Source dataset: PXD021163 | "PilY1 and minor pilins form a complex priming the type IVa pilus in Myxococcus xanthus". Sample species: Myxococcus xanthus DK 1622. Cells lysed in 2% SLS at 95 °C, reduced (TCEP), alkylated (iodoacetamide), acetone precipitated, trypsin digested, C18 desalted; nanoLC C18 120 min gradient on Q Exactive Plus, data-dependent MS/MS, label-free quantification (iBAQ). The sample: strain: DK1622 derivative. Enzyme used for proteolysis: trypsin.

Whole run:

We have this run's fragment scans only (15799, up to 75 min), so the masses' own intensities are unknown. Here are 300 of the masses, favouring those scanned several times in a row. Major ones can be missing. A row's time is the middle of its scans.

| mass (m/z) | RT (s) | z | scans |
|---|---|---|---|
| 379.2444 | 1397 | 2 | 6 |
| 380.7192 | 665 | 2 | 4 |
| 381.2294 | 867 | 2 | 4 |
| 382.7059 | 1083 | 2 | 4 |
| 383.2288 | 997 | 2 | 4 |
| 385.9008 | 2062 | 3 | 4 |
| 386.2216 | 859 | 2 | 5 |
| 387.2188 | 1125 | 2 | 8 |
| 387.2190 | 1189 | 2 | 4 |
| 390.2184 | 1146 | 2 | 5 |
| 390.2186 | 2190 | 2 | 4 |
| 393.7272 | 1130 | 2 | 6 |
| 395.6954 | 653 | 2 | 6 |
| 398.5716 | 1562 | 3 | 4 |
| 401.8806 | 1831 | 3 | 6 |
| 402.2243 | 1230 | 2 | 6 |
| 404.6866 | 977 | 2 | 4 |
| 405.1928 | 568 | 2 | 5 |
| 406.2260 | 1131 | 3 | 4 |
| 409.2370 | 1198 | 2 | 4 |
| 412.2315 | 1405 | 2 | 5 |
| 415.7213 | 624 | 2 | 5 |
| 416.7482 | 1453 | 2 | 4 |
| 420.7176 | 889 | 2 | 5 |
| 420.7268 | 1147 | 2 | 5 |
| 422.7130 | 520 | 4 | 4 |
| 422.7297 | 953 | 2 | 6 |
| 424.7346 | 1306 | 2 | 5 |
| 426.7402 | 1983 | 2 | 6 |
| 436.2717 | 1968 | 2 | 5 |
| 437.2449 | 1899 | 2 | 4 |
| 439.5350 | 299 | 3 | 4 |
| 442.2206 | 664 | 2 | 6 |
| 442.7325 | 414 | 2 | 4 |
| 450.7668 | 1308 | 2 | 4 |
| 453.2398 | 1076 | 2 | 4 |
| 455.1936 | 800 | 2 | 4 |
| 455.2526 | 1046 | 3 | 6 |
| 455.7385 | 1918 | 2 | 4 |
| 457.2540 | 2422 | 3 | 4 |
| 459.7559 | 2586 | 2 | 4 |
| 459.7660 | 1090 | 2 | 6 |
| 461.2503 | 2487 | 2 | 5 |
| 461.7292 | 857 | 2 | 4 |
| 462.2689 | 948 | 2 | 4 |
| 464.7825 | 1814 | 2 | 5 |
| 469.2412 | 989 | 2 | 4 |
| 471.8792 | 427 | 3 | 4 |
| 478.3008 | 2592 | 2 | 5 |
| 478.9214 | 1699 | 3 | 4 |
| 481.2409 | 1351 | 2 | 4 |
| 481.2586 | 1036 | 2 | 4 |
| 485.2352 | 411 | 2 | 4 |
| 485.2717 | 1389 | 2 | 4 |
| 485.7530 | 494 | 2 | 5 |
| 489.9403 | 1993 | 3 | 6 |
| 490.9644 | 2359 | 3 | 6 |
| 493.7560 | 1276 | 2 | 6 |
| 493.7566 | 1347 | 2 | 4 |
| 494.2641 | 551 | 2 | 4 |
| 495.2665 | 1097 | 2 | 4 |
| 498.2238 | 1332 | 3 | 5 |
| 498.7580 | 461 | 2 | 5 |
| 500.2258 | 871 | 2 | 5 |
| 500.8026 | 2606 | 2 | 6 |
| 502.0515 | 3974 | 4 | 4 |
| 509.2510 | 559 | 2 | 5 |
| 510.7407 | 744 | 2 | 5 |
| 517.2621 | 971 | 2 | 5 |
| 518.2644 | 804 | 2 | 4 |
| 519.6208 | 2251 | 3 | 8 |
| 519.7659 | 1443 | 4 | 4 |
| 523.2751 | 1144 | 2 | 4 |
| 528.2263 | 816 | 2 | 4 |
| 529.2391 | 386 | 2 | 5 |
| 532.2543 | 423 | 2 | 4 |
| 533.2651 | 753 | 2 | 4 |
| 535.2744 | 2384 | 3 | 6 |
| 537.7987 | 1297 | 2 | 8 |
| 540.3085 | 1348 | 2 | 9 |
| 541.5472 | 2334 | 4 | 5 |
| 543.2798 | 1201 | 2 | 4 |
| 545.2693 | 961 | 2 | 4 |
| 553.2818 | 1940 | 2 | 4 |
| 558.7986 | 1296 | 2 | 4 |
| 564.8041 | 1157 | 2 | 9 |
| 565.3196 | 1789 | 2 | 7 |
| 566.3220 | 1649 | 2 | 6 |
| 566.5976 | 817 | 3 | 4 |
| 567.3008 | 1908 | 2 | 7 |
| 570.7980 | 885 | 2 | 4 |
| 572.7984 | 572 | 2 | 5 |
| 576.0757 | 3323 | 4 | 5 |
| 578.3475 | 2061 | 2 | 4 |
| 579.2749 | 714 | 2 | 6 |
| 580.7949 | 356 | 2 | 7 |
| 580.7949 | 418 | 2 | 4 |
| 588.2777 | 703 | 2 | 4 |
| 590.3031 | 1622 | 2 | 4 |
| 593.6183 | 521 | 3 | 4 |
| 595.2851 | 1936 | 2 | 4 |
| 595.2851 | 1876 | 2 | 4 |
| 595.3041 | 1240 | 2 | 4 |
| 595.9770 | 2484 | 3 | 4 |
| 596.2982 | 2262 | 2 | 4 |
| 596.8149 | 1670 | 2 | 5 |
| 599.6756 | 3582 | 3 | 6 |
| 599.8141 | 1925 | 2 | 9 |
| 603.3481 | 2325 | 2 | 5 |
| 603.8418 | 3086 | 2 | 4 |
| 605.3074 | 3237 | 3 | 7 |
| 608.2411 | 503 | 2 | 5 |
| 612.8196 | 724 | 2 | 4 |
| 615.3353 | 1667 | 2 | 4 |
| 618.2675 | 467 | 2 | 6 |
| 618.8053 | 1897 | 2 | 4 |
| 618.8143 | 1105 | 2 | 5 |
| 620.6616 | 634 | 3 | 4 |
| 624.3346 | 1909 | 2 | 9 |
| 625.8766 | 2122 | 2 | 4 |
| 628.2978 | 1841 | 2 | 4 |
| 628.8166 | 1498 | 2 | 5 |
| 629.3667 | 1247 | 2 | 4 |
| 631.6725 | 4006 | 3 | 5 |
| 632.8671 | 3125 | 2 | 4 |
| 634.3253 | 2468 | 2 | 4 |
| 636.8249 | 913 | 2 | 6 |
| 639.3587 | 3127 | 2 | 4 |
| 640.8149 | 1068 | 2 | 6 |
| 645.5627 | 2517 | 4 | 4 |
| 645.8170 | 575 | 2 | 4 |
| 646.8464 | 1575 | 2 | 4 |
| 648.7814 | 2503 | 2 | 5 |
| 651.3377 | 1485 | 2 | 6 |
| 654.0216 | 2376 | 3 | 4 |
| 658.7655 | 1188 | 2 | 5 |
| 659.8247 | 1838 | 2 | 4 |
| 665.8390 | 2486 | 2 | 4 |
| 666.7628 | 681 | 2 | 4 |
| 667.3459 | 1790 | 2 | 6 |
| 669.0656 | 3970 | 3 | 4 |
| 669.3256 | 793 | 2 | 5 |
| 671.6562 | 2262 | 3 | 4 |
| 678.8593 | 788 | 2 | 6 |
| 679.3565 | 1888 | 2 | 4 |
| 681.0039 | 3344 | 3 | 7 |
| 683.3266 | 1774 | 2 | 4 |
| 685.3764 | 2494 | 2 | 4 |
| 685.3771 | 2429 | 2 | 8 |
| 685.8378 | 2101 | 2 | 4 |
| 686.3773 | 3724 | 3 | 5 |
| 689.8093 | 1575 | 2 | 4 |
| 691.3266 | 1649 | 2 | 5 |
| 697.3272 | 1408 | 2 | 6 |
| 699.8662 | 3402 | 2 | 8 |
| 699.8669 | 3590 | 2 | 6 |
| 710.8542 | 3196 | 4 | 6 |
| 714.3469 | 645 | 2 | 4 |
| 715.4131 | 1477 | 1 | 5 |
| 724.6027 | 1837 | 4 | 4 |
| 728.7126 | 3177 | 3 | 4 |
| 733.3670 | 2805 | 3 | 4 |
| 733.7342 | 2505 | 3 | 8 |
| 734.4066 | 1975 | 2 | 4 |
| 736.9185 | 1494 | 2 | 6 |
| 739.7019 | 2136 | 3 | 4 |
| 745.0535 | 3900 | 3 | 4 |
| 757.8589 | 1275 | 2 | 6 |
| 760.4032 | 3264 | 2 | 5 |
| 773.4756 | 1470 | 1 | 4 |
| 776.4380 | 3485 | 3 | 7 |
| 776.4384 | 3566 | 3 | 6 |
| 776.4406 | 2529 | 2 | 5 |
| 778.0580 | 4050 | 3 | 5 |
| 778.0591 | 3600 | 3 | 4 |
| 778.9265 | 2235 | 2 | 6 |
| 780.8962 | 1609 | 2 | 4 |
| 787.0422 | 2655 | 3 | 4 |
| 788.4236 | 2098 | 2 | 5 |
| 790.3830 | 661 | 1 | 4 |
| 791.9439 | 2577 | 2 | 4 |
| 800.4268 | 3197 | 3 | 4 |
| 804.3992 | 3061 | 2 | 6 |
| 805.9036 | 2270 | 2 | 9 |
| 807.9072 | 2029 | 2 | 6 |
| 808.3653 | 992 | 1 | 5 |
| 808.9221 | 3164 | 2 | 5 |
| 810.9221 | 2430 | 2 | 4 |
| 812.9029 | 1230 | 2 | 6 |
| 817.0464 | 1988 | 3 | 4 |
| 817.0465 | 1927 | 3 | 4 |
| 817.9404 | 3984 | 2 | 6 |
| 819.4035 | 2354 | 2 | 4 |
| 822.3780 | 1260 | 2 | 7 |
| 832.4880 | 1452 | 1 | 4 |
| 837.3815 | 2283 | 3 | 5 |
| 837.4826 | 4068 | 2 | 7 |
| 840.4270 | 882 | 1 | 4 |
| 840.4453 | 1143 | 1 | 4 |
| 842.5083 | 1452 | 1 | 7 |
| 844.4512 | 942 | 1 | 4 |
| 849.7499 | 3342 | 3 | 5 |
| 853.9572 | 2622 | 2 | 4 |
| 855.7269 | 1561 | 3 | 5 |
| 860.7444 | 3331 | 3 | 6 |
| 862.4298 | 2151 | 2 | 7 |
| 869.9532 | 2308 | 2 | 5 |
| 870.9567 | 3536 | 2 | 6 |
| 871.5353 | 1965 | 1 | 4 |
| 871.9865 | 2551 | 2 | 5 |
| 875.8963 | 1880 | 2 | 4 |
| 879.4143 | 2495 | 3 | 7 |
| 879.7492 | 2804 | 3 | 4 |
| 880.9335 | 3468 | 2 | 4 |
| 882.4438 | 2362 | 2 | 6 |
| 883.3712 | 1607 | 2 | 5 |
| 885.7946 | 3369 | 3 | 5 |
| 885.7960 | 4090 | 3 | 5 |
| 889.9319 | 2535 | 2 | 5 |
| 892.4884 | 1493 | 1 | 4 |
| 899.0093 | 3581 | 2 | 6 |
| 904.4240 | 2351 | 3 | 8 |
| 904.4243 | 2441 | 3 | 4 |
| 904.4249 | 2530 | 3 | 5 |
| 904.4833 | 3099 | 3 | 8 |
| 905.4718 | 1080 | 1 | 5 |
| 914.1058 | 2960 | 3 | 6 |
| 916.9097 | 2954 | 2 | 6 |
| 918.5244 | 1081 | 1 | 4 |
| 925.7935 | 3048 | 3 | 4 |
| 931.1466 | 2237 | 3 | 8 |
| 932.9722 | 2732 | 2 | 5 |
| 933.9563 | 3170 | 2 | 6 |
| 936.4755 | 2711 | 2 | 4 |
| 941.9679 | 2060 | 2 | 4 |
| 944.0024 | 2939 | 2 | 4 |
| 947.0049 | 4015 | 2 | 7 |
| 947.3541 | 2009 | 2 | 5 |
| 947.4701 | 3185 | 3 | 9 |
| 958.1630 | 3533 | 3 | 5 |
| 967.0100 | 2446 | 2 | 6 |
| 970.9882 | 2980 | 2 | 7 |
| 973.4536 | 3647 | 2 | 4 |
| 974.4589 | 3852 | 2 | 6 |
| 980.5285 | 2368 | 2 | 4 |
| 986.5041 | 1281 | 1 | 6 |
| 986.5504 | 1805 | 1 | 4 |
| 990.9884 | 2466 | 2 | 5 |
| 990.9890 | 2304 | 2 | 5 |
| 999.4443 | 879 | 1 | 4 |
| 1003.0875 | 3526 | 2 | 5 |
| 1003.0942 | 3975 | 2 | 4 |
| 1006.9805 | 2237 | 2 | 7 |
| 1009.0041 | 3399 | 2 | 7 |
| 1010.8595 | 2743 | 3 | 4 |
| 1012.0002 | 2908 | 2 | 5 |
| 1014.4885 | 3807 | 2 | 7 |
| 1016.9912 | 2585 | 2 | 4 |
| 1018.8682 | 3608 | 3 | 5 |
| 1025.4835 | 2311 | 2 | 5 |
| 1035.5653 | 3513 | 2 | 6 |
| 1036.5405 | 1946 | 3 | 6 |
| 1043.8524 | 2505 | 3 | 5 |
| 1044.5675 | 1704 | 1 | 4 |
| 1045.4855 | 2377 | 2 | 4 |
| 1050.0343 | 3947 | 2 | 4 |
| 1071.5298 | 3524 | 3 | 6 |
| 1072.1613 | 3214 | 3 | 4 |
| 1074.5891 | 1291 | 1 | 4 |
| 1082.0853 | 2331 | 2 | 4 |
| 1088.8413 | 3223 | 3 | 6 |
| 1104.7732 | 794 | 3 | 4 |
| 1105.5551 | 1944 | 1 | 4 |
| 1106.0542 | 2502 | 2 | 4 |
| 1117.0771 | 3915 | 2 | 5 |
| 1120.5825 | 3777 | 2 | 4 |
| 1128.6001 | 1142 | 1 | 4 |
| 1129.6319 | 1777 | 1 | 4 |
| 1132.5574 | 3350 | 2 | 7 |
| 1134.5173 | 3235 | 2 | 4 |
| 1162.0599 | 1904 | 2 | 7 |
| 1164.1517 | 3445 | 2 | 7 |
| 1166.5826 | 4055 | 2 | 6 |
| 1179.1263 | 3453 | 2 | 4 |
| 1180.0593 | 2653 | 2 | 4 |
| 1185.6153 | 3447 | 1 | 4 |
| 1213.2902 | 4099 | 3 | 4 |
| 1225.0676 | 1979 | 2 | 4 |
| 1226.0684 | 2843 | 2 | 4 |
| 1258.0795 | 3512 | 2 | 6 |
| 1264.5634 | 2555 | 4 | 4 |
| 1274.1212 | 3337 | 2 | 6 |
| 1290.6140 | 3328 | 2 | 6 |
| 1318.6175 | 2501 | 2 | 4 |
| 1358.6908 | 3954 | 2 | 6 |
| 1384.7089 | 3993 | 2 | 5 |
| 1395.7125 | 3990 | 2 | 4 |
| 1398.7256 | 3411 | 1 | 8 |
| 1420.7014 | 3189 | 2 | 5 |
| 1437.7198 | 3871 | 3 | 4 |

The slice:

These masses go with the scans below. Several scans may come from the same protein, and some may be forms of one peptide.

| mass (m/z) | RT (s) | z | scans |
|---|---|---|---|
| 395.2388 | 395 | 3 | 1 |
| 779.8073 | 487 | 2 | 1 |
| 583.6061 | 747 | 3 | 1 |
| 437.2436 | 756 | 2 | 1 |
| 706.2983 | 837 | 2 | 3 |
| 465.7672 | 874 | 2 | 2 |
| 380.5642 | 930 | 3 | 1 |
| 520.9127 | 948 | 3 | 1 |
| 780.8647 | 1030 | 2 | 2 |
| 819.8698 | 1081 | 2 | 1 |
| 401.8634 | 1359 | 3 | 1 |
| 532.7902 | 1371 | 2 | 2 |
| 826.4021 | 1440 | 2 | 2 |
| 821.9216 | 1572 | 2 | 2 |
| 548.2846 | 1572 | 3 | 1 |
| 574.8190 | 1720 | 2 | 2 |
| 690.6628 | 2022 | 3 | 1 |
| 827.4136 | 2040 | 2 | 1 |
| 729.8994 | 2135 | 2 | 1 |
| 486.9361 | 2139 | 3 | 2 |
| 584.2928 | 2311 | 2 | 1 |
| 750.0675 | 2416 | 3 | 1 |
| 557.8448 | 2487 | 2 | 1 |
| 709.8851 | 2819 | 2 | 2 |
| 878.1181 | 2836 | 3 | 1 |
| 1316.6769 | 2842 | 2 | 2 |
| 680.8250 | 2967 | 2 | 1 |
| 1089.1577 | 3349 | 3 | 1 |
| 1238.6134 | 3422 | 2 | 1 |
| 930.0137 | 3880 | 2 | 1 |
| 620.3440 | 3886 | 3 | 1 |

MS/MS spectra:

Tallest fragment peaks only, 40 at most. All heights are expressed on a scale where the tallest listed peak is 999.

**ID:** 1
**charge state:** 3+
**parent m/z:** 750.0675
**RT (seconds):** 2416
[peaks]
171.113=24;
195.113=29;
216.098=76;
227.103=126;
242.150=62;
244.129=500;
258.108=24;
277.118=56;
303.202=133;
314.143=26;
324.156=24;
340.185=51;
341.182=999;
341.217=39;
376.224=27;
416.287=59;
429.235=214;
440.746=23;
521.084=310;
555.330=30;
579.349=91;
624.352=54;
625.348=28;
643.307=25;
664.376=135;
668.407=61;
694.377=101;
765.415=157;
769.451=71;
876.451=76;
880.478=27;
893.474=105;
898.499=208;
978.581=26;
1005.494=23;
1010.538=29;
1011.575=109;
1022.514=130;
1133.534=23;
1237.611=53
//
Rank 1: KLNAQLTELSQEQADYIGVK (almost certain)
Assigned peaks:
303.202 y3
314.143 internal-NAQ
376.224 b7-H2O²⁺
416.287 y4
440.746 b8-H2O²⁺
555.330 b5
579.349 y5
668.407 b6
694.377 y6
765.415 y7
769.451 b7
876.451 y8-NH3
880.478 b8-H2O
893.474 y8
898.499 b8
1005.494 y9-NH3
1011.575 b9
1022.514 y9
1133.534 y10-NH3
1237.611 y11

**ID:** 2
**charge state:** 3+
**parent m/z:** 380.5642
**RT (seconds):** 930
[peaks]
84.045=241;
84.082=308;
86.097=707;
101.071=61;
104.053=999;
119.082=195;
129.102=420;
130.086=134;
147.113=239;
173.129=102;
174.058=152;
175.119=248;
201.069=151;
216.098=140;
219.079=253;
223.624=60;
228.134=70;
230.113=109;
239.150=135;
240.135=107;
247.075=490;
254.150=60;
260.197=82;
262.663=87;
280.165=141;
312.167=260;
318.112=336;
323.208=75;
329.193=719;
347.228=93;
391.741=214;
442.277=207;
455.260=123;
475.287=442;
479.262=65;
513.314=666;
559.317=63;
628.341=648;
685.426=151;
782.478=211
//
Rank 1: TQKPPIGASLK (almost certain)
Assigned peaks:
84.045 imm(Q-NH3)
84.082 imm(K-NH3)
86.097 imm(L/I)
101.071 imm(Q)
129.102 y1-H2O
130.086 y1-NH3
147.113 y1
216.098 internal-GAS
228.134 b4²⁺
230.113 b2
260.197 y2
323.208 internal-KPP
347.228 y3
391.741 y8²⁺
455.260 b4
475.287 y5
685.426 y7
782.478 y8
Apparently also in the isolation window: MDALPGR [z=2] - y1 175.119, b2 247.075, b3 318.112, y3 329.193, y4 442.277, y5 513.314, y6 628.341

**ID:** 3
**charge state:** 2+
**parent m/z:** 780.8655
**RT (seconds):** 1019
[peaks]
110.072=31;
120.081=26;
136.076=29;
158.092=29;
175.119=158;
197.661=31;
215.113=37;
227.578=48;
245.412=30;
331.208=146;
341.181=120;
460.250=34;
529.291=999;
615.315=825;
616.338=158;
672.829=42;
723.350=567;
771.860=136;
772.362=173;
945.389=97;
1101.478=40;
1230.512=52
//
Rank 1: DTDGDGIRDGVEVGR (almost certain)
Assigned peaks:
158.092 y1-NH3
175.119 y1
215.113 y2-NH3
331.208 y3
460.250 y4
529.291 y10²⁺
615.315 y12²⁺
616.338 y6
672.829 y13²⁺
723.350 y14²⁺
771.860 p-H2O²⁺
772.362 p-H2O²⁺ M+1
945.389 b9
1101.478 b11
1230.512 b12

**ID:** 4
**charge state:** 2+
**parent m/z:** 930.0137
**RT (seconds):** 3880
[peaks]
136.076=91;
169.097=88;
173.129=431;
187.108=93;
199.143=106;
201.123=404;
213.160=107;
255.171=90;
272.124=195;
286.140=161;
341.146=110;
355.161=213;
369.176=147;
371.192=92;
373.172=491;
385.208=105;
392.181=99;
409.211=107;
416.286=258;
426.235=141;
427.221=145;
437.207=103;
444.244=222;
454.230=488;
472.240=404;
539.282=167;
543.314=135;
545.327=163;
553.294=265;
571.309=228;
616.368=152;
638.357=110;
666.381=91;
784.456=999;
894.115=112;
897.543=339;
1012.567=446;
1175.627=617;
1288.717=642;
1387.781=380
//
Rank 1: SLGDVVLYDIPAAEGLVK (almost certain)
Assigned peaks:
136.076 imm(Y)
169.097 internal-PA
173.129 a2
199.143 internal-VV
201.123 b2
213.160 internal-VL
272.124 internal-GDV
286.140 internal-LGD
355.161 b4-H2O
369.176 internal-PAAE
371.192 internal-GDVV
373.172 b4
385.208 internal-LGDV
392.181 internal-LYD
416.286 y4
444.244 a5
454.230 b5-H2O
472.240 b5
539.282 internal-PAAEGL
543.314 a6
545.327 y5
553.294 b6-H2O
571.309 b6
616.368 y6
666.381 b7-H2O
784.456 y8
897.543 y9
1012.567 y10
1175.627 y11
1288.717 y12
1387.781 y13

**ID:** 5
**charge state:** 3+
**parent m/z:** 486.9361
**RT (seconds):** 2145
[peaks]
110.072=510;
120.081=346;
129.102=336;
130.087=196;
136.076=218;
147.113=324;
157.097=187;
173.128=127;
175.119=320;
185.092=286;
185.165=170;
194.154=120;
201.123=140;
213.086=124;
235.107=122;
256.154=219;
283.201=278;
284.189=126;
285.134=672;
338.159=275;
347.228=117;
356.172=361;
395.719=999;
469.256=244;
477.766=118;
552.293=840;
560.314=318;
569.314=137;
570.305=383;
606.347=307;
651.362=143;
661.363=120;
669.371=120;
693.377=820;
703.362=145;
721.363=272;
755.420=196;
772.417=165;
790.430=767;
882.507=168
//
Rank 1: HFAITVPSGTTSLK (almost certain)
Assigned peaks:
110.072 imm(H)
120.081 imm(F)
129.102 y1-H2O
130.087 y1-NH3
147.113 y1
157.097 internal-PS-CO
173.128 internal-TV-CO
185.092 internal-PS
201.123 internal-TV
285.134 b2
338.159 b3-H2O
347.228 y3
356.172 b3
395.719 y8²⁺
469.256 b4
552.293 b5-H2O
570.305 b5
606.347 y6
651.362 b6-H2O
669.371 b6
693.377 y7
772.417 y8-H2O
790.430 y8

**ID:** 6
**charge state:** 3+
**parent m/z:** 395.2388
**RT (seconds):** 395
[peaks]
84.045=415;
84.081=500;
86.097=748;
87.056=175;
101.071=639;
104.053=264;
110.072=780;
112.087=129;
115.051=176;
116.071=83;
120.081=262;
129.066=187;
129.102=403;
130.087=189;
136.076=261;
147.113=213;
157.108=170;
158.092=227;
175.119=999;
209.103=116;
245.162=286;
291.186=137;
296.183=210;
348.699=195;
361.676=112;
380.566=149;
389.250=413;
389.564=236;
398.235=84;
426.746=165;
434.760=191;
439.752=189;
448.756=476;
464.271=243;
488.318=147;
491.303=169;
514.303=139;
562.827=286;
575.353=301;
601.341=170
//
Rank 1: RRPAQSVTLR (almost certain)
Assigned peaks:
84.045 imm(Q-NH3)
86.097 imm(L/I)
101.071 imm(Q)
112.087 imm(R-NH3)
157.108 b2²⁺
158.092 y1-NH3
175.119 y1
296.183 b2-NH3
348.699 b6²⁺
389.250 y3
389.564 p-NH3³⁺
398.235 b7²⁺
439.752 b8-H2O²⁺
448.756 b8²⁺
464.271 b4-NH3
488.318 y4
514.303 y9²⁺
575.353 y5

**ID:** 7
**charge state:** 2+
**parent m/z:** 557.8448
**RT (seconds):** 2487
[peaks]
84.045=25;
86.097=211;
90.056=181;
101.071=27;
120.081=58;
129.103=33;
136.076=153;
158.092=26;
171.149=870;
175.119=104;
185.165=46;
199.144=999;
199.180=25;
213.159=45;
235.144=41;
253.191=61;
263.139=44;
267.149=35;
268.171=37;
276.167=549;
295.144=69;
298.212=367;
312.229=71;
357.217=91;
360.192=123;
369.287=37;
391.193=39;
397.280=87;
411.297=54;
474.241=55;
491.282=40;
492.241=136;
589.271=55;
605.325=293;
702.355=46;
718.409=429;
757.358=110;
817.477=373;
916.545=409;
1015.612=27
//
Rank 1: VVVVILTDTR (almost certain)
Assigned peaks:
86.097 imm(L/I)
158.092 y1-NH3
171.149 a2
175.119 y1
185.165 internal-VI-CO
199.144 b2
213.159 internal-VI
276.167 y2
298.212 b3
312.229 internal-VVI
369.287 a4
391.193 y3
397.280 b4
411.297 internal-VVVI
492.241 y4
605.325 y5
718.409 y6
817.477 y7
916.545 y8
1015.612 y9

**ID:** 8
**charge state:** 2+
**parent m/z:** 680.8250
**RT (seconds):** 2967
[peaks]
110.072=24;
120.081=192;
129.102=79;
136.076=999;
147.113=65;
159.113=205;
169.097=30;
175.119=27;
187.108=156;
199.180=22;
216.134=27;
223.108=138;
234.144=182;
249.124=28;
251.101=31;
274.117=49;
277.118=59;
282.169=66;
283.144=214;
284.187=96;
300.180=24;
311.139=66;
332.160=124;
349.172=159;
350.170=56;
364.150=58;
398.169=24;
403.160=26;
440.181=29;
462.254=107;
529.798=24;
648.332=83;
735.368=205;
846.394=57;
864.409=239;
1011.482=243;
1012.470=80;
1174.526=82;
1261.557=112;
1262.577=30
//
Rank 1: VSYFESWIDSK (almost certain)
Assigned peaks:
120.081 imm(F)
129.102 y1-H2O
136.076 imm(Y)
147.113 y1
159.113 a2
169.097 b2-H2O
187.108 b2
216.134 y2-H2O
223.108 internal-SY-CO
234.144 y2
249.124 internal-FE-CO
251.101 internal-SY
274.117 internal-SW
277.118 internal-FE
283.144 internal-YF-CO
311.139 internal-YF
332.160 b3-H2O
349.172 y3
350.170 b3
364.150 internal-FES
398.169 internal-SYF
403.160 internal-ESW
440.181 internal-YFE
462.254 y4
648.332 y5
735.368 y6
846.394 y7-H2O
864.409 y7
1011.482 y8
1012.470 b8
1174.526 y9
1261.557 y10

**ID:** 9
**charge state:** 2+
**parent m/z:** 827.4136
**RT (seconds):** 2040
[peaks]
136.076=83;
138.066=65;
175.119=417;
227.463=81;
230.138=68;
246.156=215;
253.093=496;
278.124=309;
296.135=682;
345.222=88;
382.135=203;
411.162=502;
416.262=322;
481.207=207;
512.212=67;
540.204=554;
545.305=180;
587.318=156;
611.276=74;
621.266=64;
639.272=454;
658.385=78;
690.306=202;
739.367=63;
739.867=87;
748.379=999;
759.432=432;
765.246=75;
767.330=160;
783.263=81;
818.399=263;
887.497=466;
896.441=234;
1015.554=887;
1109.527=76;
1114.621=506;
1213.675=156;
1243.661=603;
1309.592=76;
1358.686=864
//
Rank 1: SAHDEVQQTLEAVAR (almost certain)
Assigned peaks:
175.119 y1
246.156 y2
253.093 internal-HD
278.124 b3-H2O
296.135 b3
345.222 y3
382.135 internal-HDE
411.162 b4
416.262 y4
481.207 internal-HDEV
512.212 a5
540.204 b5
545.305 y5
611.276 b11-NH3²⁺
621.266 b6-H2O
639.272 b6
658.385 y6
739.367 y13-H2O²⁺
739.867 y13-NH3²⁺
748.379 y13²⁺
759.432 y7
767.330 b7
818.399 p-H2O²⁺
887.497 y8
1015.554 y9
1109.527 b10
1114.621 y10
1243.661 y11
1309.592 b12
1358.686 y12

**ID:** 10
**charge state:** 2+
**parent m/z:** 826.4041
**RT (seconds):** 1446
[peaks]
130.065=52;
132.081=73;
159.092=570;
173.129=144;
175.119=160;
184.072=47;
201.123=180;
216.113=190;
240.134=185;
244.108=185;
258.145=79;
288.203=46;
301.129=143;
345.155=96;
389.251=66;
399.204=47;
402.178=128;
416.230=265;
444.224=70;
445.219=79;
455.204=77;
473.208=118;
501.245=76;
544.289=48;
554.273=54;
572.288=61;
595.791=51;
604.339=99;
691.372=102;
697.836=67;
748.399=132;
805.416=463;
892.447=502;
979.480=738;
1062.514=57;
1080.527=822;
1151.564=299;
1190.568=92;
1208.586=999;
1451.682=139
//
Rank 1: VTGWGATSSGGSGSATLR (almost certain)
Assigned peaks:
159.092 imm(W)
173.129 a2
175.119 y1
201.123 b2
216.113 internal-GW-CO
240.134 b3-H2O
244.108 internal-GW
258.145 b3
288.203 y2
301.129 internal-GWG
345.155 internal-TGW
389.251 y3
402.178 internal-TGWG
416.230 a4
444.224 b4
501.245 b5
544.289 a6
554.273 b6-H2O
572.288 b6
595.791 y14-H2O²⁺
604.339 y6
691.372 y7
697.836 y15²⁺
748.399 y8
805.416 y9
892.447 y10
979.480 y11
1062.514 y12-H2O
1080.527 y12
1151.564 y13
1190.568 y14-H2O
1208.586 y14
1451.682 y16

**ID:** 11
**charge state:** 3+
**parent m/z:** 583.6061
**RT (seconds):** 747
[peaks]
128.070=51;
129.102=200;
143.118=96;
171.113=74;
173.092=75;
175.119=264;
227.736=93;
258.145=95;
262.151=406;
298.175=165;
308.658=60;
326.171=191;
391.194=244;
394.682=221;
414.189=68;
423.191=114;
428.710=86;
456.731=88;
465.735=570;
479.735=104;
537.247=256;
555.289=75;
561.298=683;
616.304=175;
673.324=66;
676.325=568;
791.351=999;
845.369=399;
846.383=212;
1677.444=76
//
Rank 1: KRDTDGDGLDDGLESR (almost certain)
Assigned peaks:
143.118 internal-GL-CO
171.113 internal-GL
175.119 y1
262.151 y2
308.658 b5²⁺
391.194 y3
394.682 b7²⁺
414.189 b8-H2O²⁺
423.191 b8²⁺
479.735 b9²⁺
537.247 b10²⁺
561.298 y5
616.304 b5
673.324 b6
676.325 y6
791.351 y7
845.369 b8

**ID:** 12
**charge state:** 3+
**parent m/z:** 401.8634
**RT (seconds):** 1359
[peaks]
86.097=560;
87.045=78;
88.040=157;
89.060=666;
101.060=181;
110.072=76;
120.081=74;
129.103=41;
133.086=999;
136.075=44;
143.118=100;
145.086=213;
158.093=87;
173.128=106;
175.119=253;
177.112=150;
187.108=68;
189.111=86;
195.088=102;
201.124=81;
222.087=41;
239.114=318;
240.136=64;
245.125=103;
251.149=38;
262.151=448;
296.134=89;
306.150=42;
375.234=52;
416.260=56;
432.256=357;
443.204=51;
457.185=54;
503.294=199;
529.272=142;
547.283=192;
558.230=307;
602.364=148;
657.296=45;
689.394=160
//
Rank 1: THGFDVDGISR (almost certain)
Assigned peaks:
86.097 imm(L/I)
88.040 imm(D)
110.072 imm(H)
120.081 imm(F)
158.093 y1-NH3
175.119 y1
195.088 internal-HG
239.114 b2
245.125 y2-NH3
262.151 y2
296.134 b3
375.234 y3
432.256 y4
443.204 b4
457.185 internal-HGFD
529.272 y5-H2O
547.283 y5
558.230 b5
657.296 b6
Apparently also in the isolation window: LSVSAGLR [z=2] - b2 201.124, y4 416.260, y5 503.294, y6 602.364, y7 689.394

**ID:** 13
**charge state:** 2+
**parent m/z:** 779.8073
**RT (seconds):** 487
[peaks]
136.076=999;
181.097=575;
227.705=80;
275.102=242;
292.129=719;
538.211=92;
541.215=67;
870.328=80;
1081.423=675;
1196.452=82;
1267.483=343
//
Rank 1: YQADPNTC(cam)AC(cam)AC(cam)K (highly likely)
Assigned peaks:
136.076 imm(Y)
275.102 b2-NH3
292.129 b2
538.211 y4
541.215 y9²⁺
870.328 y7
1081.423 y9
1196.452 y10
1267.483 y11

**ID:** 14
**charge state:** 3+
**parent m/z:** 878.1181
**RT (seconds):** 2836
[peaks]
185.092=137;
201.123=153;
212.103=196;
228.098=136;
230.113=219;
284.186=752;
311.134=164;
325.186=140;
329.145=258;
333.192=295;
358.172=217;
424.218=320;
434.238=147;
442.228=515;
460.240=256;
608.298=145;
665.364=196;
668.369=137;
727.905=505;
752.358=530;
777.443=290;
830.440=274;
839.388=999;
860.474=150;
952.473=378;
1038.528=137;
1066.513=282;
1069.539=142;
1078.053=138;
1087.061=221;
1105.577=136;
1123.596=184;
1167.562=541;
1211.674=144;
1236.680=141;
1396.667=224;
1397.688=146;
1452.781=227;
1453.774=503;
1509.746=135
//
Rank 1: LSGTTPPPGTTLLTQTNLSGSSSTWK (almost certain)
Assigned peaks:
201.123 b2
212.103 internal-TQ-H2O
230.113 internal-TQ
333.192 y2
434.238 y3
442.228 b5-H2O
460.240 b5
608.298 y5
752.358 y7
839.388 y8
952.473 y9
1038.528 y20²⁺
1066.513 y10
1078.053 y21-H2O²⁺
1087.061 y21²⁺
1105.577 b12-H2O
1123.596 b12
1167.562 y11
1236.680 b13
1396.667 y13
1509.746 y14

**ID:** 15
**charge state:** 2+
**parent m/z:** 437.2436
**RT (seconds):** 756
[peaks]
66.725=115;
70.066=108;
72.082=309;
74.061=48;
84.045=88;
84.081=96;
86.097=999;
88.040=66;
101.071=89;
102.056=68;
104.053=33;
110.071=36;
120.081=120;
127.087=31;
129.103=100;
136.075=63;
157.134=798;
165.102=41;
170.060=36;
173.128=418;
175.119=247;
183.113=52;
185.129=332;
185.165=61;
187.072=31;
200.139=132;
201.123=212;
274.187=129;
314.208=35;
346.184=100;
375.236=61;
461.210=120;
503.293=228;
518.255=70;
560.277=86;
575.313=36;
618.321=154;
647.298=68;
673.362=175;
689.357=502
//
Rank 1: ALADQSIR (almost certain)
Assigned peaks:
84.045 imm(Q-NH3)
86.097 imm(L/I)
88.040 imm(D)
101.071 imm(Q)
157.134 a2
173.128 internal-SI-CO
175.119 y1
183.113 internal-SI-H2O
185.129 b2
187.072 internal-AD
201.123 internal-SI
375.236 y3
503.293 y4
618.321 y5
689.357 y6

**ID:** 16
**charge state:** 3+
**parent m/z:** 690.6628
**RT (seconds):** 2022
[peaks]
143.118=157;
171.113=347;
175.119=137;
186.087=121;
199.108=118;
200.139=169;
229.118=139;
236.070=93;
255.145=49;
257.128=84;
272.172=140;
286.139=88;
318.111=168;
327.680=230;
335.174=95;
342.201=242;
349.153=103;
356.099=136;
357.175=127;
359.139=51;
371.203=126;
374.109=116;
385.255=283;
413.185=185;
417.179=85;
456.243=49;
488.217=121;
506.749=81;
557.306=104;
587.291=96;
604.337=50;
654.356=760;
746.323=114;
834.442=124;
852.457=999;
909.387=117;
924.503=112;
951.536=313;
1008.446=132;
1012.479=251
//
Rank 1: VAMDAVANASQC(cam)PTPGDLPR (almost certain)
Assigned peaks:
143.118 a2
171.113 b2
175.119 y1
186.087 internal-AN
199.108 internal-PT
229.118 internal-DL
255.145 y2-NH3
272.172 y2
286.139 internal-DAV
318.111 internal-AMD
327.680 y6²⁺
357.175 internal-DAVA
359.139 internal-C(cam)PT
385.255 y3
417.179 b4
488.217 b5
506.749 y9²⁺
557.306 y5
587.291 b6
654.356 y6
834.442 y8-H2O
852.457 y8
1012.479 y9

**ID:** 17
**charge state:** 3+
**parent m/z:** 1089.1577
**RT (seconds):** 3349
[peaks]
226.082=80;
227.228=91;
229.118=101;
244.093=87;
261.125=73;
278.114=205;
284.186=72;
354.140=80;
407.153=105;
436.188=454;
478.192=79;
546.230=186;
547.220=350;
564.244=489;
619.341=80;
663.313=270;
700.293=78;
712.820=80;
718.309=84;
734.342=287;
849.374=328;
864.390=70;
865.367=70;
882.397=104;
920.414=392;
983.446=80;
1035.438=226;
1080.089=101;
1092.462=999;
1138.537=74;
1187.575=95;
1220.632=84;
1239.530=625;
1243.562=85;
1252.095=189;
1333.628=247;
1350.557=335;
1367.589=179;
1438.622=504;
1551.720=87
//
Rank 1: YNEAGSLFTTADTAGGSALAQFGDADAVQC(cam)EK (almost certain)
Assigned peaks:
226.082 internal-NE-H2O
244.093 internal-NE
278.114 b2
407.153 b3
436.188 y3
478.192 b4
546.230 y4-H2O
547.220 y4-NH3
564.244 y4
663.313 y5
718.309 b7-NH3
734.342 y6
849.374 y7
864.390 b8-H2O
865.367 b8-NH3
882.397 b8
920.414 y8
983.446 b9
1035.438 y9
1092.462 y10
1239.530 y11
1350.557 y12-NH3
1367.589 y12
1438.622 y13
1551.720 y14

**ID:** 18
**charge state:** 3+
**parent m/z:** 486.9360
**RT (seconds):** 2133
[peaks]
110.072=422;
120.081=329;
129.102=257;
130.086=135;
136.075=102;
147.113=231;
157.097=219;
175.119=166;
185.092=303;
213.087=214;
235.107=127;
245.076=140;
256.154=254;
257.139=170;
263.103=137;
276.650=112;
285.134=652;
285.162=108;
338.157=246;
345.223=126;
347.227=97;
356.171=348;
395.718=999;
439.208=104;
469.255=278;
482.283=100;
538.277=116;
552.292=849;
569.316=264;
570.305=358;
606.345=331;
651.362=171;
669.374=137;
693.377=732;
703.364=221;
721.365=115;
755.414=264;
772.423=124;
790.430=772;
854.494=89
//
The same precursor as scan 5 and at about the same time. Shared peaks include that scan's b5, b6, y1, y3, y6, y7, y8 and y8²⁺.
Rank 1: HFAITVPSGTTSLK (almost certain)
Assigned peaks:
110.072 imm(H)
120.081 imm(F)
129.102 y1-H2O
130.086 y1-NH3
147.113 y1
157.097 internal-PS-CO
185.092 internal-PS
257.139 a2
276.650 b5-H2O²⁺
285.134 b2
338.157 b3-H2O
347.227 y3
356.171 b3
395.718 y8²⁺
469.255 b4
552.292 b5-H2O
570.305 b5
606.345 y6
651.362 b6-H2O
669.374 b6
693.377 y7
772.423 y8-H2O
790.430 y8

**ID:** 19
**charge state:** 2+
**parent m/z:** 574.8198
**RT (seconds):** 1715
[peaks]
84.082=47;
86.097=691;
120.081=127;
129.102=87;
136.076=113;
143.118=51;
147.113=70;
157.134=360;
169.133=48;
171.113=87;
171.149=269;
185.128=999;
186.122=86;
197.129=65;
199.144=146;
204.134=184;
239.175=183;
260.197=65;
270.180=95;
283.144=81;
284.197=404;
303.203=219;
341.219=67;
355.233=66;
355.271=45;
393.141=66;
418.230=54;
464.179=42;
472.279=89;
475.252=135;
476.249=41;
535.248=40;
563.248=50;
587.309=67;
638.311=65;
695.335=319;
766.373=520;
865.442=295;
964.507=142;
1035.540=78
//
Rank 1: IAVVAGYGDVGK (almost certain)
Assigned peaks:
84.082 imm(K-NH3)
86.097 imm(L/I)
129.102 y1-H2O
136.076 imm(Y)
143.118 internal-AV-CO
147.113 y1
157.134 a2
171.113 internal-AV
171.149 internal-VV-CO
185.128 b2
186.122 y2-H2O
199.144 internal-VV
204.134 y2
270.180 internal-AVV
284.197 b3
303.203 y3
341.219 internal-AVVA
393.141 internal-GYGD
418.230 y4
475.252 y5
638.311 y6
695.335 y7
766.373 y8
865.442 y9
964.507 y10
1035.540 y11

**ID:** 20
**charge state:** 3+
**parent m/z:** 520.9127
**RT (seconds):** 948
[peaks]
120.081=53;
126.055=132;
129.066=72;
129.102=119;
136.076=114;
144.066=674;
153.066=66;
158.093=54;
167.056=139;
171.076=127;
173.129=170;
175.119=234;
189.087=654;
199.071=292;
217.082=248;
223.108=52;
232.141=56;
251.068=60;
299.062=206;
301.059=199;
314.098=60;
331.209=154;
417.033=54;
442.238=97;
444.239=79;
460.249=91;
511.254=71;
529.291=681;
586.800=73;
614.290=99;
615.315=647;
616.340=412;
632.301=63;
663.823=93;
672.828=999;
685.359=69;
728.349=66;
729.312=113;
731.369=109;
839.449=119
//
The same neutral mass as scan 3, at another charge. Recurring here: that scan's y1, y3, y4, y6, y10²⁺, y12²⁺ and y13²⁺.
Rank 1: DTDGDGIRDGVEVGR (almost certain)
Assigned peaks:
158.093 y1-NH3
175.119 y1
189.087 a2
199.071 b2-H2O
217.082 b2
232.141 y2
314.098 b3-H2O
331.209 y3
442.238 y4-H2O
444.239 y8²⁺
460.249 y4
529.291 y10²⁺
586.800 y11²⁺
615.315 y12²⁺
616.340 y6
663.823 y13-H2O²⁺
672.828 y13²⁺
731.369 y7

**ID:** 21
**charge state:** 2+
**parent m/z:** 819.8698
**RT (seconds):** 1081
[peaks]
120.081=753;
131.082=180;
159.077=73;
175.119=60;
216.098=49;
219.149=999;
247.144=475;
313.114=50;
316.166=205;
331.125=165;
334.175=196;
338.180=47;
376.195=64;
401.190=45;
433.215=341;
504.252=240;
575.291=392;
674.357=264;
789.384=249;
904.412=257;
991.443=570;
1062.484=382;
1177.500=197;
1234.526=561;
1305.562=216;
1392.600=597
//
Rank 1: FVSAGDASDDVAAGGGSR (almost certain)
Assigned peaks:
120.081 imm(F)
131.082 internal-SA-CO
159.077 internal-SA
175.119 y1
216.098 internal-SAG
219.149 a2
247.144 b2
316.166 b3-H2O
331.125 internal-SAGD
334.175 b3
376.195 y4
433.215 y5
504.252 y6
575.291 y7
674.357 y8
789.384 y9
904.412 y10
991.443 y11
1062.484 y12
1177.500 y13
1234.526 y14
1305.562 y15
1392.600 y16

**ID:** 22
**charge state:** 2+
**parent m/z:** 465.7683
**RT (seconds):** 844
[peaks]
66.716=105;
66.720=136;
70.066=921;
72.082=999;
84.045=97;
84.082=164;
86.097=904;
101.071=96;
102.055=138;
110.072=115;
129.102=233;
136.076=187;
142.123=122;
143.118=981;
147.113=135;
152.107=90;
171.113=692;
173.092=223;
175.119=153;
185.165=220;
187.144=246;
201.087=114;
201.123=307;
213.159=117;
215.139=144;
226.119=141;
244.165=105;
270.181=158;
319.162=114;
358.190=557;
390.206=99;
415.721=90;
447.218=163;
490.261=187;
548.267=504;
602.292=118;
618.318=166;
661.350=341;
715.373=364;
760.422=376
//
Rank 1: AVVITGAGDK (almost certain)
Assigned peaks:
72.082 imm(V)
84.082 imm(K-NH3)
86.097 imm(L/I)
129.102 y1-H2O
143.118 a2
147.113 y1
171.113 b2
185.165 internal-VI-CO
187.144 internal-IT-CO
213.159 internal-VI
215.139 internal-IT
270.181 b3
319.162 y3
447.218 y5
548.267 y6
661.350 y7
760.422 y8

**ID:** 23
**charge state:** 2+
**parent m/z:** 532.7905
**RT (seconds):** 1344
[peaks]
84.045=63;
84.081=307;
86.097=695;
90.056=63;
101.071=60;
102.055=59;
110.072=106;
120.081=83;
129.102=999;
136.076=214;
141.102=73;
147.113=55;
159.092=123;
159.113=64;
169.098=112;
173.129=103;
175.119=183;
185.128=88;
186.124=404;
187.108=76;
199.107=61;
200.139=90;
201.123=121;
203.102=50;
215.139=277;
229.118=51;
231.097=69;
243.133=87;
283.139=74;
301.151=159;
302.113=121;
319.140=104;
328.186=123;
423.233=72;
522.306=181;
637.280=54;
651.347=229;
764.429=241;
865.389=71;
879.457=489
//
Rank 1: GKDLEVTFR (almost certain)
Assigned peaks:
84.045 imm(E-H2O)
84.081 imm(K-NH3)
86.097 imm(L/I)
102.055 imm(E)
120.081 imm(F)
169.098 b2-NH3
173.129 internal-VT-CO
175.119 y1
186.124 b2
199.107 b4-NH3²⁺
201.123 internal-VT
215.139 internal-LE-CO
229.118 internal-DL
243.133 internal-LE
283.139 b3-H2O
301.151 b3
423.233 y3
522.306 y4
651.347 y5
764.429 y6
879.457 y7

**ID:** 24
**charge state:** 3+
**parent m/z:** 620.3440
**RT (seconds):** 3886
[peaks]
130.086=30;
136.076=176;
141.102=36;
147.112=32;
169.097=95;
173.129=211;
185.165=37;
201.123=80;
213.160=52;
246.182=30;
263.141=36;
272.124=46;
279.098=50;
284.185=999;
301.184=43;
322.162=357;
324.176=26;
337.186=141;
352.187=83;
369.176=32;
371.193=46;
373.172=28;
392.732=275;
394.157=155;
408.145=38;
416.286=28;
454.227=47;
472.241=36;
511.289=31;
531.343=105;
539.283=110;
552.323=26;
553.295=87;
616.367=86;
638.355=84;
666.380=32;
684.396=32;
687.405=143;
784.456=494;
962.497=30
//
Same neutral mass as scan 4, at another charge and at about the same time. Recurring here: scan 4's b2, b4, b5, y4, y6 and y8.
Rank 1: SLGDVVLYDIPAAEGLVK (almost certain)
Assigned peaks:
130.086 y1-NH3
136.076 imm(Y)
141.102 internal-PA-CO
147.112 y1
169.097 internal-PA
173.129 a2
185.165 internal-VL-CO
201.123 b2
213.160 internal-VL
246.182 y2
272.124 internal-GDV
279.098 internal-YD
369.176 internal-PAAE
371.193 internal-GDVV
373.172 b4
392.732 y8²⁺
416.286 y4
454.227 b5-H2O
472.241 b5
539.283 internal-PAAEGL
553.295 b6-H2O
616.367 y6
666.380 b7-H2O
684.396 b7
687.405 y7
784.456 y8

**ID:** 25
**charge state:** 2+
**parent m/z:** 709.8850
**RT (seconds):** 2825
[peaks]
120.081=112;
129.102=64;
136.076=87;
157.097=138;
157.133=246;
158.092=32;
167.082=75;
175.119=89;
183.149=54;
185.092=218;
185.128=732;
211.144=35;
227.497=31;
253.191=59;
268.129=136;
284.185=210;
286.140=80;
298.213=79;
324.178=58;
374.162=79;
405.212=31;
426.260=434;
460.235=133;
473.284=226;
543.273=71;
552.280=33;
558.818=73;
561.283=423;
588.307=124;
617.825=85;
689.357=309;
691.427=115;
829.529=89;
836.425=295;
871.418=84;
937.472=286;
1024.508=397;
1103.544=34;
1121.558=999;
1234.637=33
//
Rank 1: LALPSTFTDANLR (almost certain)
Assigned peaks:
120.081 imm(F)
157.097 internal-PS-CO
157.133 a2
158.092 y1-NH3
167.082 internal-PS-H2O
175.119 y1
183.149 internal-LP-CO
185.092 internal-PS
185.128 b2
211.144 internal-LP
268.129 internal-PST-H2O
286.140 internal-PST
298.213 b3
460.235 y8-H2O²⁺
473.284 y4
552.280 y10-H2O²⁺
561.283 y10²⁺
588.307 y5
617.825 y11²⁺
689.357 y6
836.425 y7
937.472 y8
1024.508 y9
1103.544 y10-H2O
1121.558 y10
1234.637 y11

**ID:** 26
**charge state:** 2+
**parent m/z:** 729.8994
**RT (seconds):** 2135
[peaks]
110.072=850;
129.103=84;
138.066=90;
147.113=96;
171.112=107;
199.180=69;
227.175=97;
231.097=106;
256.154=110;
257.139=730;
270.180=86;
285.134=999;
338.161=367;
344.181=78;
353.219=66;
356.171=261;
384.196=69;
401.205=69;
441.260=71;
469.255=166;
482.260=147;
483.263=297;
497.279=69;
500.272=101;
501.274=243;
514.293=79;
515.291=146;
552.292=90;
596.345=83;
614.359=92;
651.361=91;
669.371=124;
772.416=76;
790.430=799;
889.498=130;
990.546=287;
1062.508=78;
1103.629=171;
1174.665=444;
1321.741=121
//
Same neutral mass as scan 18, in a different charge state and at about the same time. Shared peaks include scan 18's b2, b3, b4, b6, y1 and y8.
Rank 1: HFAITVPSGTTSLK (almost certain)
Assigned peaks:
110.072 imm(H)
129.103 y1-H2O
147.113 y1
257.139 a2
285.134 b2
338.161 b3-H2O
356.171 b3
441.260 a4
469.255 b4
552.292 b5-H2O
651.361 b6-H2O
669.371 b6
772.416 y8-H2O
790.430 y8
889.498 y9
990.546 y10
1103.629 y11
1174.665 y12
1321.741 y13

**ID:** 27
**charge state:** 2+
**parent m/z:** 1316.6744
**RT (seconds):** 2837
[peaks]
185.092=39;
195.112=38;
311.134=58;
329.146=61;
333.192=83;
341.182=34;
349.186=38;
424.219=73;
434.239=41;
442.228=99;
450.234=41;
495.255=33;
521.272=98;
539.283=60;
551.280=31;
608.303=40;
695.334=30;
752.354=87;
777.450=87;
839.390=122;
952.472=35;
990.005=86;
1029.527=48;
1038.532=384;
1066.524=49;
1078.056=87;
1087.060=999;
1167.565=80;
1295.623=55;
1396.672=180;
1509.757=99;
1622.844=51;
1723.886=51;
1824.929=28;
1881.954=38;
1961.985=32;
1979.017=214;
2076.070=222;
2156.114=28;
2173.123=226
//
The same neutral mass as scan 14, at another charge and at about the same time. The peaks in common include scan 14's y8, y9, y10, y11, y13, y14, y20²⁺ and y21²⁺.
Rank 1: LSGTTPPPGTTLLTQTNLSGSSSTWK (almost certain)
Assigned peaks:
195.112 internal-PP
333.192 y2
341.182 b4-H2O
349.186 internal-PPPG
434.239 y3
442.228 b5-H2O
450.234 internal-PPPGT
521.272 y4
539.283 b6-H2O
551.280 internal-PPPGTT
608.303 y5
695.334 y6
752.354 y7
839.390 y8
952.472 y9
990.005 y19²⁺
1029.527 y20-H2O²⁺
1038.532 y20²⁺
1066.524 y10
1078.056 y21-H2O²⁺
1087.060 y21²⁺
1167.565 y11
1295.623 y12
1396.672 y13
1509.757 y14
1622.844 y15
1723.886 y16
1824.929 y17
1881.954 y18
1961.985 y19-NH3
1979.017 y19
2076.070 y20
2173.123 y21

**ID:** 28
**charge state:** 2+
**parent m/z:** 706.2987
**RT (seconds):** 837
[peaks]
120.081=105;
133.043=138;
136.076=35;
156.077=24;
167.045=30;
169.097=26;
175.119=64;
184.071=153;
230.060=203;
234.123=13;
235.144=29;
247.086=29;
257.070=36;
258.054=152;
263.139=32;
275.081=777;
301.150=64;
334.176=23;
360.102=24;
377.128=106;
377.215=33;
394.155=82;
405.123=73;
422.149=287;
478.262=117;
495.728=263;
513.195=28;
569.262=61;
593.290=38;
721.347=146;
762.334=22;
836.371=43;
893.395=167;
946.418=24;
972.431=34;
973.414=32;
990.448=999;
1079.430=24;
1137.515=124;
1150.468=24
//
Rank 1: C(cam)NFPGDQDTTTR (almost certain)
Assigned peaks:
120.081 imm(F)
133.043 a1
175.119 y1
247.086 a2
257.070 b2-H2O
258.054 b2-NH3
275.081 b2
377.215 y3
394.155 a3
405.123 b3-NH3
422.149 b3
478.262 y4
495.728 y9²⁺
513.195 internal-PGDQD
569.262 y10²⁺
593.290 y5
721.347 y6
836.371 y7
893.395 y8
972.431 y9-H2O
973.414 y9-NH3
990.448 y9
1137.515 y10

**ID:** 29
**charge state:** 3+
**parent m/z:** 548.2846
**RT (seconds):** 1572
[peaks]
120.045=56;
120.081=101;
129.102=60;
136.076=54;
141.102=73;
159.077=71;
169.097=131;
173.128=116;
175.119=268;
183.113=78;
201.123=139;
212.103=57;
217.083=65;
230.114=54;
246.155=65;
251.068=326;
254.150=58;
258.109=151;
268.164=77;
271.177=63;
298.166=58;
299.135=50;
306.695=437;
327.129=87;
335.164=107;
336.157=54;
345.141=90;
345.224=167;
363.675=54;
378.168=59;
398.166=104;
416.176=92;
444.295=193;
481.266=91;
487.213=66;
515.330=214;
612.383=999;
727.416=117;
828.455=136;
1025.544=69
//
Rank 1: ISAADAASGATDPAVVAR (almost certain)
Assigned peaks:
141.102 internal-PA-CO
159.077 internal-SA
169.097 internal-PA
173.128 a2
175.119 y1
183.113 b2-H2O
201.123 b2
212.103 internal-SAA-H2O
217.083 internal-TD
230.114 internal-SAA
246.155 y2
254.150 b3-H2O
258.109 internal-AAD
268.164 internal-PAV
306.695 y6²⁺
345.141 internal-SAAD
345.224 y3
444.295 y4
515.330 y5
612.383 y6
727.416 y7
828.455 y8
1025.544 y11-H2O

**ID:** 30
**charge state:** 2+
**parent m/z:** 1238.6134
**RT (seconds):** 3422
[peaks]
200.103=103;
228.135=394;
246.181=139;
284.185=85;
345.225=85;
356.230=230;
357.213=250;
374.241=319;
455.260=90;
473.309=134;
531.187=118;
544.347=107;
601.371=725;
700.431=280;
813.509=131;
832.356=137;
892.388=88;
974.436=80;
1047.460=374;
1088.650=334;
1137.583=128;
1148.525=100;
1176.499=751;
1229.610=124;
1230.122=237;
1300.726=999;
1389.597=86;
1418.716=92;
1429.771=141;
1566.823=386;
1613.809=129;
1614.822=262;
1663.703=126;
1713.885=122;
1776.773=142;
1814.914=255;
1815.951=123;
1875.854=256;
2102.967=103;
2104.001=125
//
Rank 1: SDGGTMLTFHEPDGFALVGAVQVK (almost certain)
Assigned peaks:
228.135 internal-VQ
246.181 y2
356.230 y3-H2O
357.213 y3-NH3
374.241 y3
473.309 y4
531.187 b6-H2O
544.347 y5
601.371 y6
700.431 y7
813.509 y8
832.356 b16²⁺
892.388 b9-H2O
1047.460 b10
1088.650 y11
1137.583 y22²⁺
1176.499 b11
1229.610 p-H2O²⁺
1230.122 p-NH3²⁺
1300.726 y13
1429.771 y14
1566.823 y15
1663.703 b16
1713.885 y16
1776.773 b17
1814.914 y17
1875.854 b18
2102.967 b21

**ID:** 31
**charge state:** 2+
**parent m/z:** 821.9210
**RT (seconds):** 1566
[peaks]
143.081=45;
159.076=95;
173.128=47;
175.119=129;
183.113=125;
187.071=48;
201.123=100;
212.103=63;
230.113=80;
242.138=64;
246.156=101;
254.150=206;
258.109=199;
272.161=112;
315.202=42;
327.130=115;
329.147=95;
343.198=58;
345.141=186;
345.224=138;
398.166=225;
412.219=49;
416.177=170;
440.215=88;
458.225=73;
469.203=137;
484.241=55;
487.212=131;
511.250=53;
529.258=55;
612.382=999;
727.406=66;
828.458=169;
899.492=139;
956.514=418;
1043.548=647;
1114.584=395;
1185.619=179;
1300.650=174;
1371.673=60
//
Same neutral mass as scan 29, in a different charge state and at about the same time. Recurring here: scan 29's b2, y1, y2, y3, y6, y7 and y8.
Rank 1: ISAADAASGATDPAVVAR (almost certain)
Assigned peaks:
143.081 internal-AA
159.076 internal-SA
173.128 a2
175.119 y1
183.113 b2-H2O
187.071 internal-AD
201.123 b2
212.103 internal-SAA-H2O
230.113 internal-SAA
246.156 y2
254.150 b3-H2O
258.109 internal-AAD
272.161 b3
315.202 a4
329.147 internal-AADA
343.198 b4
345.141 internal-SAAD
345.224 y3
440.215 b5-H2O
458.225 b5
511.250 b6-H2O
529.258 b6
612.382 y6
727.406 y7
828.458 y8
899.492 y9
956.514 y10
1043.548 y11
1114.584 y12
1185.619 y13
1300.650 y14
1371.673 y15

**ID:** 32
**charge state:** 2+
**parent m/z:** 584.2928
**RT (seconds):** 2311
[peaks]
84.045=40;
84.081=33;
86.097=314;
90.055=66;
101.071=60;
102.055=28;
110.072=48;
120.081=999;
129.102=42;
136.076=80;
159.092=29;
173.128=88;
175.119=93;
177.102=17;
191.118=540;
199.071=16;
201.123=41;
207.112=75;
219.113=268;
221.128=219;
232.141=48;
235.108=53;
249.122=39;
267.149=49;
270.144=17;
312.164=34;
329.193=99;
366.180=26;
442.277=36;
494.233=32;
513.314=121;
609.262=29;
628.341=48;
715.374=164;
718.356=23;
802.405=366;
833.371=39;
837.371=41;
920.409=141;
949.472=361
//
Rank 1: AFFSSDALGPR (almost certain)
Assigned peaks:
86.097 imm(L/I)
120.081 imm(F)
175.119 y1
191.118 a2
207.112 internal-FS-CO
219.113 b2
235.108 internal-FS
312.164 y3-NH3
329.193 y3
366.180 b3
442.277 y4
513.314 y5
628.341 y6
715.374 y7
802.405 y8
949.472 y9

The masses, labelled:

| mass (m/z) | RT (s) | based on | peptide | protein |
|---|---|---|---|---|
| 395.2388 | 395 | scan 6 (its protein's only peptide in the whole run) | RRPAQSVTLR | Lipoprotein (Q1DEX4) (rests on one peptide) |
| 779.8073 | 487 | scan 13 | YQADPNTC(cam)AC(cam)AC(cam)K | Lipoprotein (Q1DDQ0) |
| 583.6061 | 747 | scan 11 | KRDTDGDGLDDGLESR | Lipoprotein (Q1DDQ0) |
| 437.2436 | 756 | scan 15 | ALADQSIR | Methyl accepting chemotaxis protein (Q1D668) |
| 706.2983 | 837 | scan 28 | C(cam)NFPGDQDTTTR | Lipoprotein (Q1DDQ0) |
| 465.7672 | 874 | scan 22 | AVVITGAGDK | Enoyl-CoA hydratase (A0A7Y4HFJ1) |
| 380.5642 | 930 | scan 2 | TQKPPIGASLK | Lipoprotein (Q1DDQ0) |
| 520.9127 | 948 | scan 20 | DTDGDGIRDGVEVGR | Lipoprotein (Q1DDQ0) |
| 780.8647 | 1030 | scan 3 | DTDGDGIRDGVEVGR | Lipoprotein (Q1DDQ0) |
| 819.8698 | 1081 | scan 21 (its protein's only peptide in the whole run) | FVSAGDASDDVAAGGGSR | FHA domain/tetratricopeptide repeat protein (Q1D0U3) (rests on one peptide) |
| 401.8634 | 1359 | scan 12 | THGFDVDGISR | Lipoprotein (Q1DDQ0) |
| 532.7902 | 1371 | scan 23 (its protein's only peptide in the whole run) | GKDLEVTFR | SnoaL-like domain-containing protein (Q1CVW7) (rests on one peptide) |
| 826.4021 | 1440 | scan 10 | VTGWGATSSGGSGSATLR | Peptidase, S1A (Chymotrypsin) subfamily (Q1DBS1) |
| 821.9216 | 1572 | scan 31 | ISAADAASGATDPAVVAR | Peptidase, S1A (Chymotrypsin) subfamily (Q1DBS1) |
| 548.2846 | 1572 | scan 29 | ISAADAASGATDPAVVAR | Peptidase, S1A (Chymotrypsin) subfamily (Q1DBS1) |
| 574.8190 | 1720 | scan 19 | IAVVAGYGDVGK | ahcY |
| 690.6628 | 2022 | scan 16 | VAMDAVANASQC(cam)PTPGDLPR | Lipoprotein (Q1DDQ0) |
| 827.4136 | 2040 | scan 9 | SAHDEVQQTLEAVAR | Methyl accepting chemotaxis protein (Q1D668) |
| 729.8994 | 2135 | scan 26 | HFAITVPSGTTSLK | Peptidase, S1A (Chymotrypsin) subfamily (Q1DBS1) |
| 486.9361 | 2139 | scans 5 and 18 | HFAITVPSGTTSLK | Peptidase, S1A (Chymotrypsin) subfamily (Q1DBS1) |
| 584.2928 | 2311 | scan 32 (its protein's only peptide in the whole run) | AFFSSDALGPR | Uncharacterized protein (Q1D7Q0) (rests on one peptide) |
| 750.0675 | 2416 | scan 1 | KLNAQLTELSQEQADYIGVK | ahcY |
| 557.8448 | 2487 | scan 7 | VVVVILTDTR | Lipoprotein (Q1DDQ0) |
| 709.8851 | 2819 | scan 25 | LALPSTFTDANLR | Lipoprotein (Q1DDQ0) |
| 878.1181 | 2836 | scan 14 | LSGTTPPPGTTLLTQTNLSGSSSTWK | Peptidase, S1A (Chymotrypsin) subfamily (Q1DBS1) |
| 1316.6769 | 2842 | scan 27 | LSGTTPPPGTTLLTQTNLSGSSSTWK | Peptidase, S1A (Chymotrypsin) subfamily (Q1DBS1) |
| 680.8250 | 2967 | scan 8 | VSYFESWIDSK | Peptidase, S1A (Chymotrypsin) subfamily (Q1DBS1) |
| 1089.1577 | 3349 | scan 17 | YNEAGSLFTTADTAGGSALAQFGDADAVQC(cam)EK | Lipoprotein (Q1DDQ0) |
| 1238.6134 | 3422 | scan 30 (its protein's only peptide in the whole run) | SDGGTMLTFHEPDGFALVGAVQVK | Glutaminyl-peptide cyclotransferase family protein (Q1DDS6) (rests on one peptide) |
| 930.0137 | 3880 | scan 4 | SLGDVVLYDIPAAEGLVK | mdh |
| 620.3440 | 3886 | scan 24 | SLGDVVLYDIPAAEGLVK | mdh |

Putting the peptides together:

- Scans 1 and 19: 2 peptides of Adenosylhomocysteinase (ahcY, Q1CY84). These scans cover residues 260-271 and 445-464 of its 476 residues.
- Scans 2, 3, 7, 11, 12, 13, 16, 17, 20, 25 and 28: 10 peptides of Lipoprotein (MXAN_0962, Q1DDQ0). These scans cover residues 111-125, 133-144, 209-224, 463-475, 610-641, 792-801, 903-933, 936-946 and 1094-1106 of its 1130 residues.
- Scans 5, 8, 10, 14, 18, 26, 27, 29 and 31: 5 peptides of Peptidase, S1A (Chymotrypsin) subfamily (MXAN_1650, Q1DBS1). These scans cover residues 148-183 and 259-309 of its 377 residues.
- Scans 9 and 15: 2 peptides of Methyl accepting chemotaxis protein (MXAN_3668, Q1D668). These scans cover residues 62-76 and 384-391 of its 510 residues.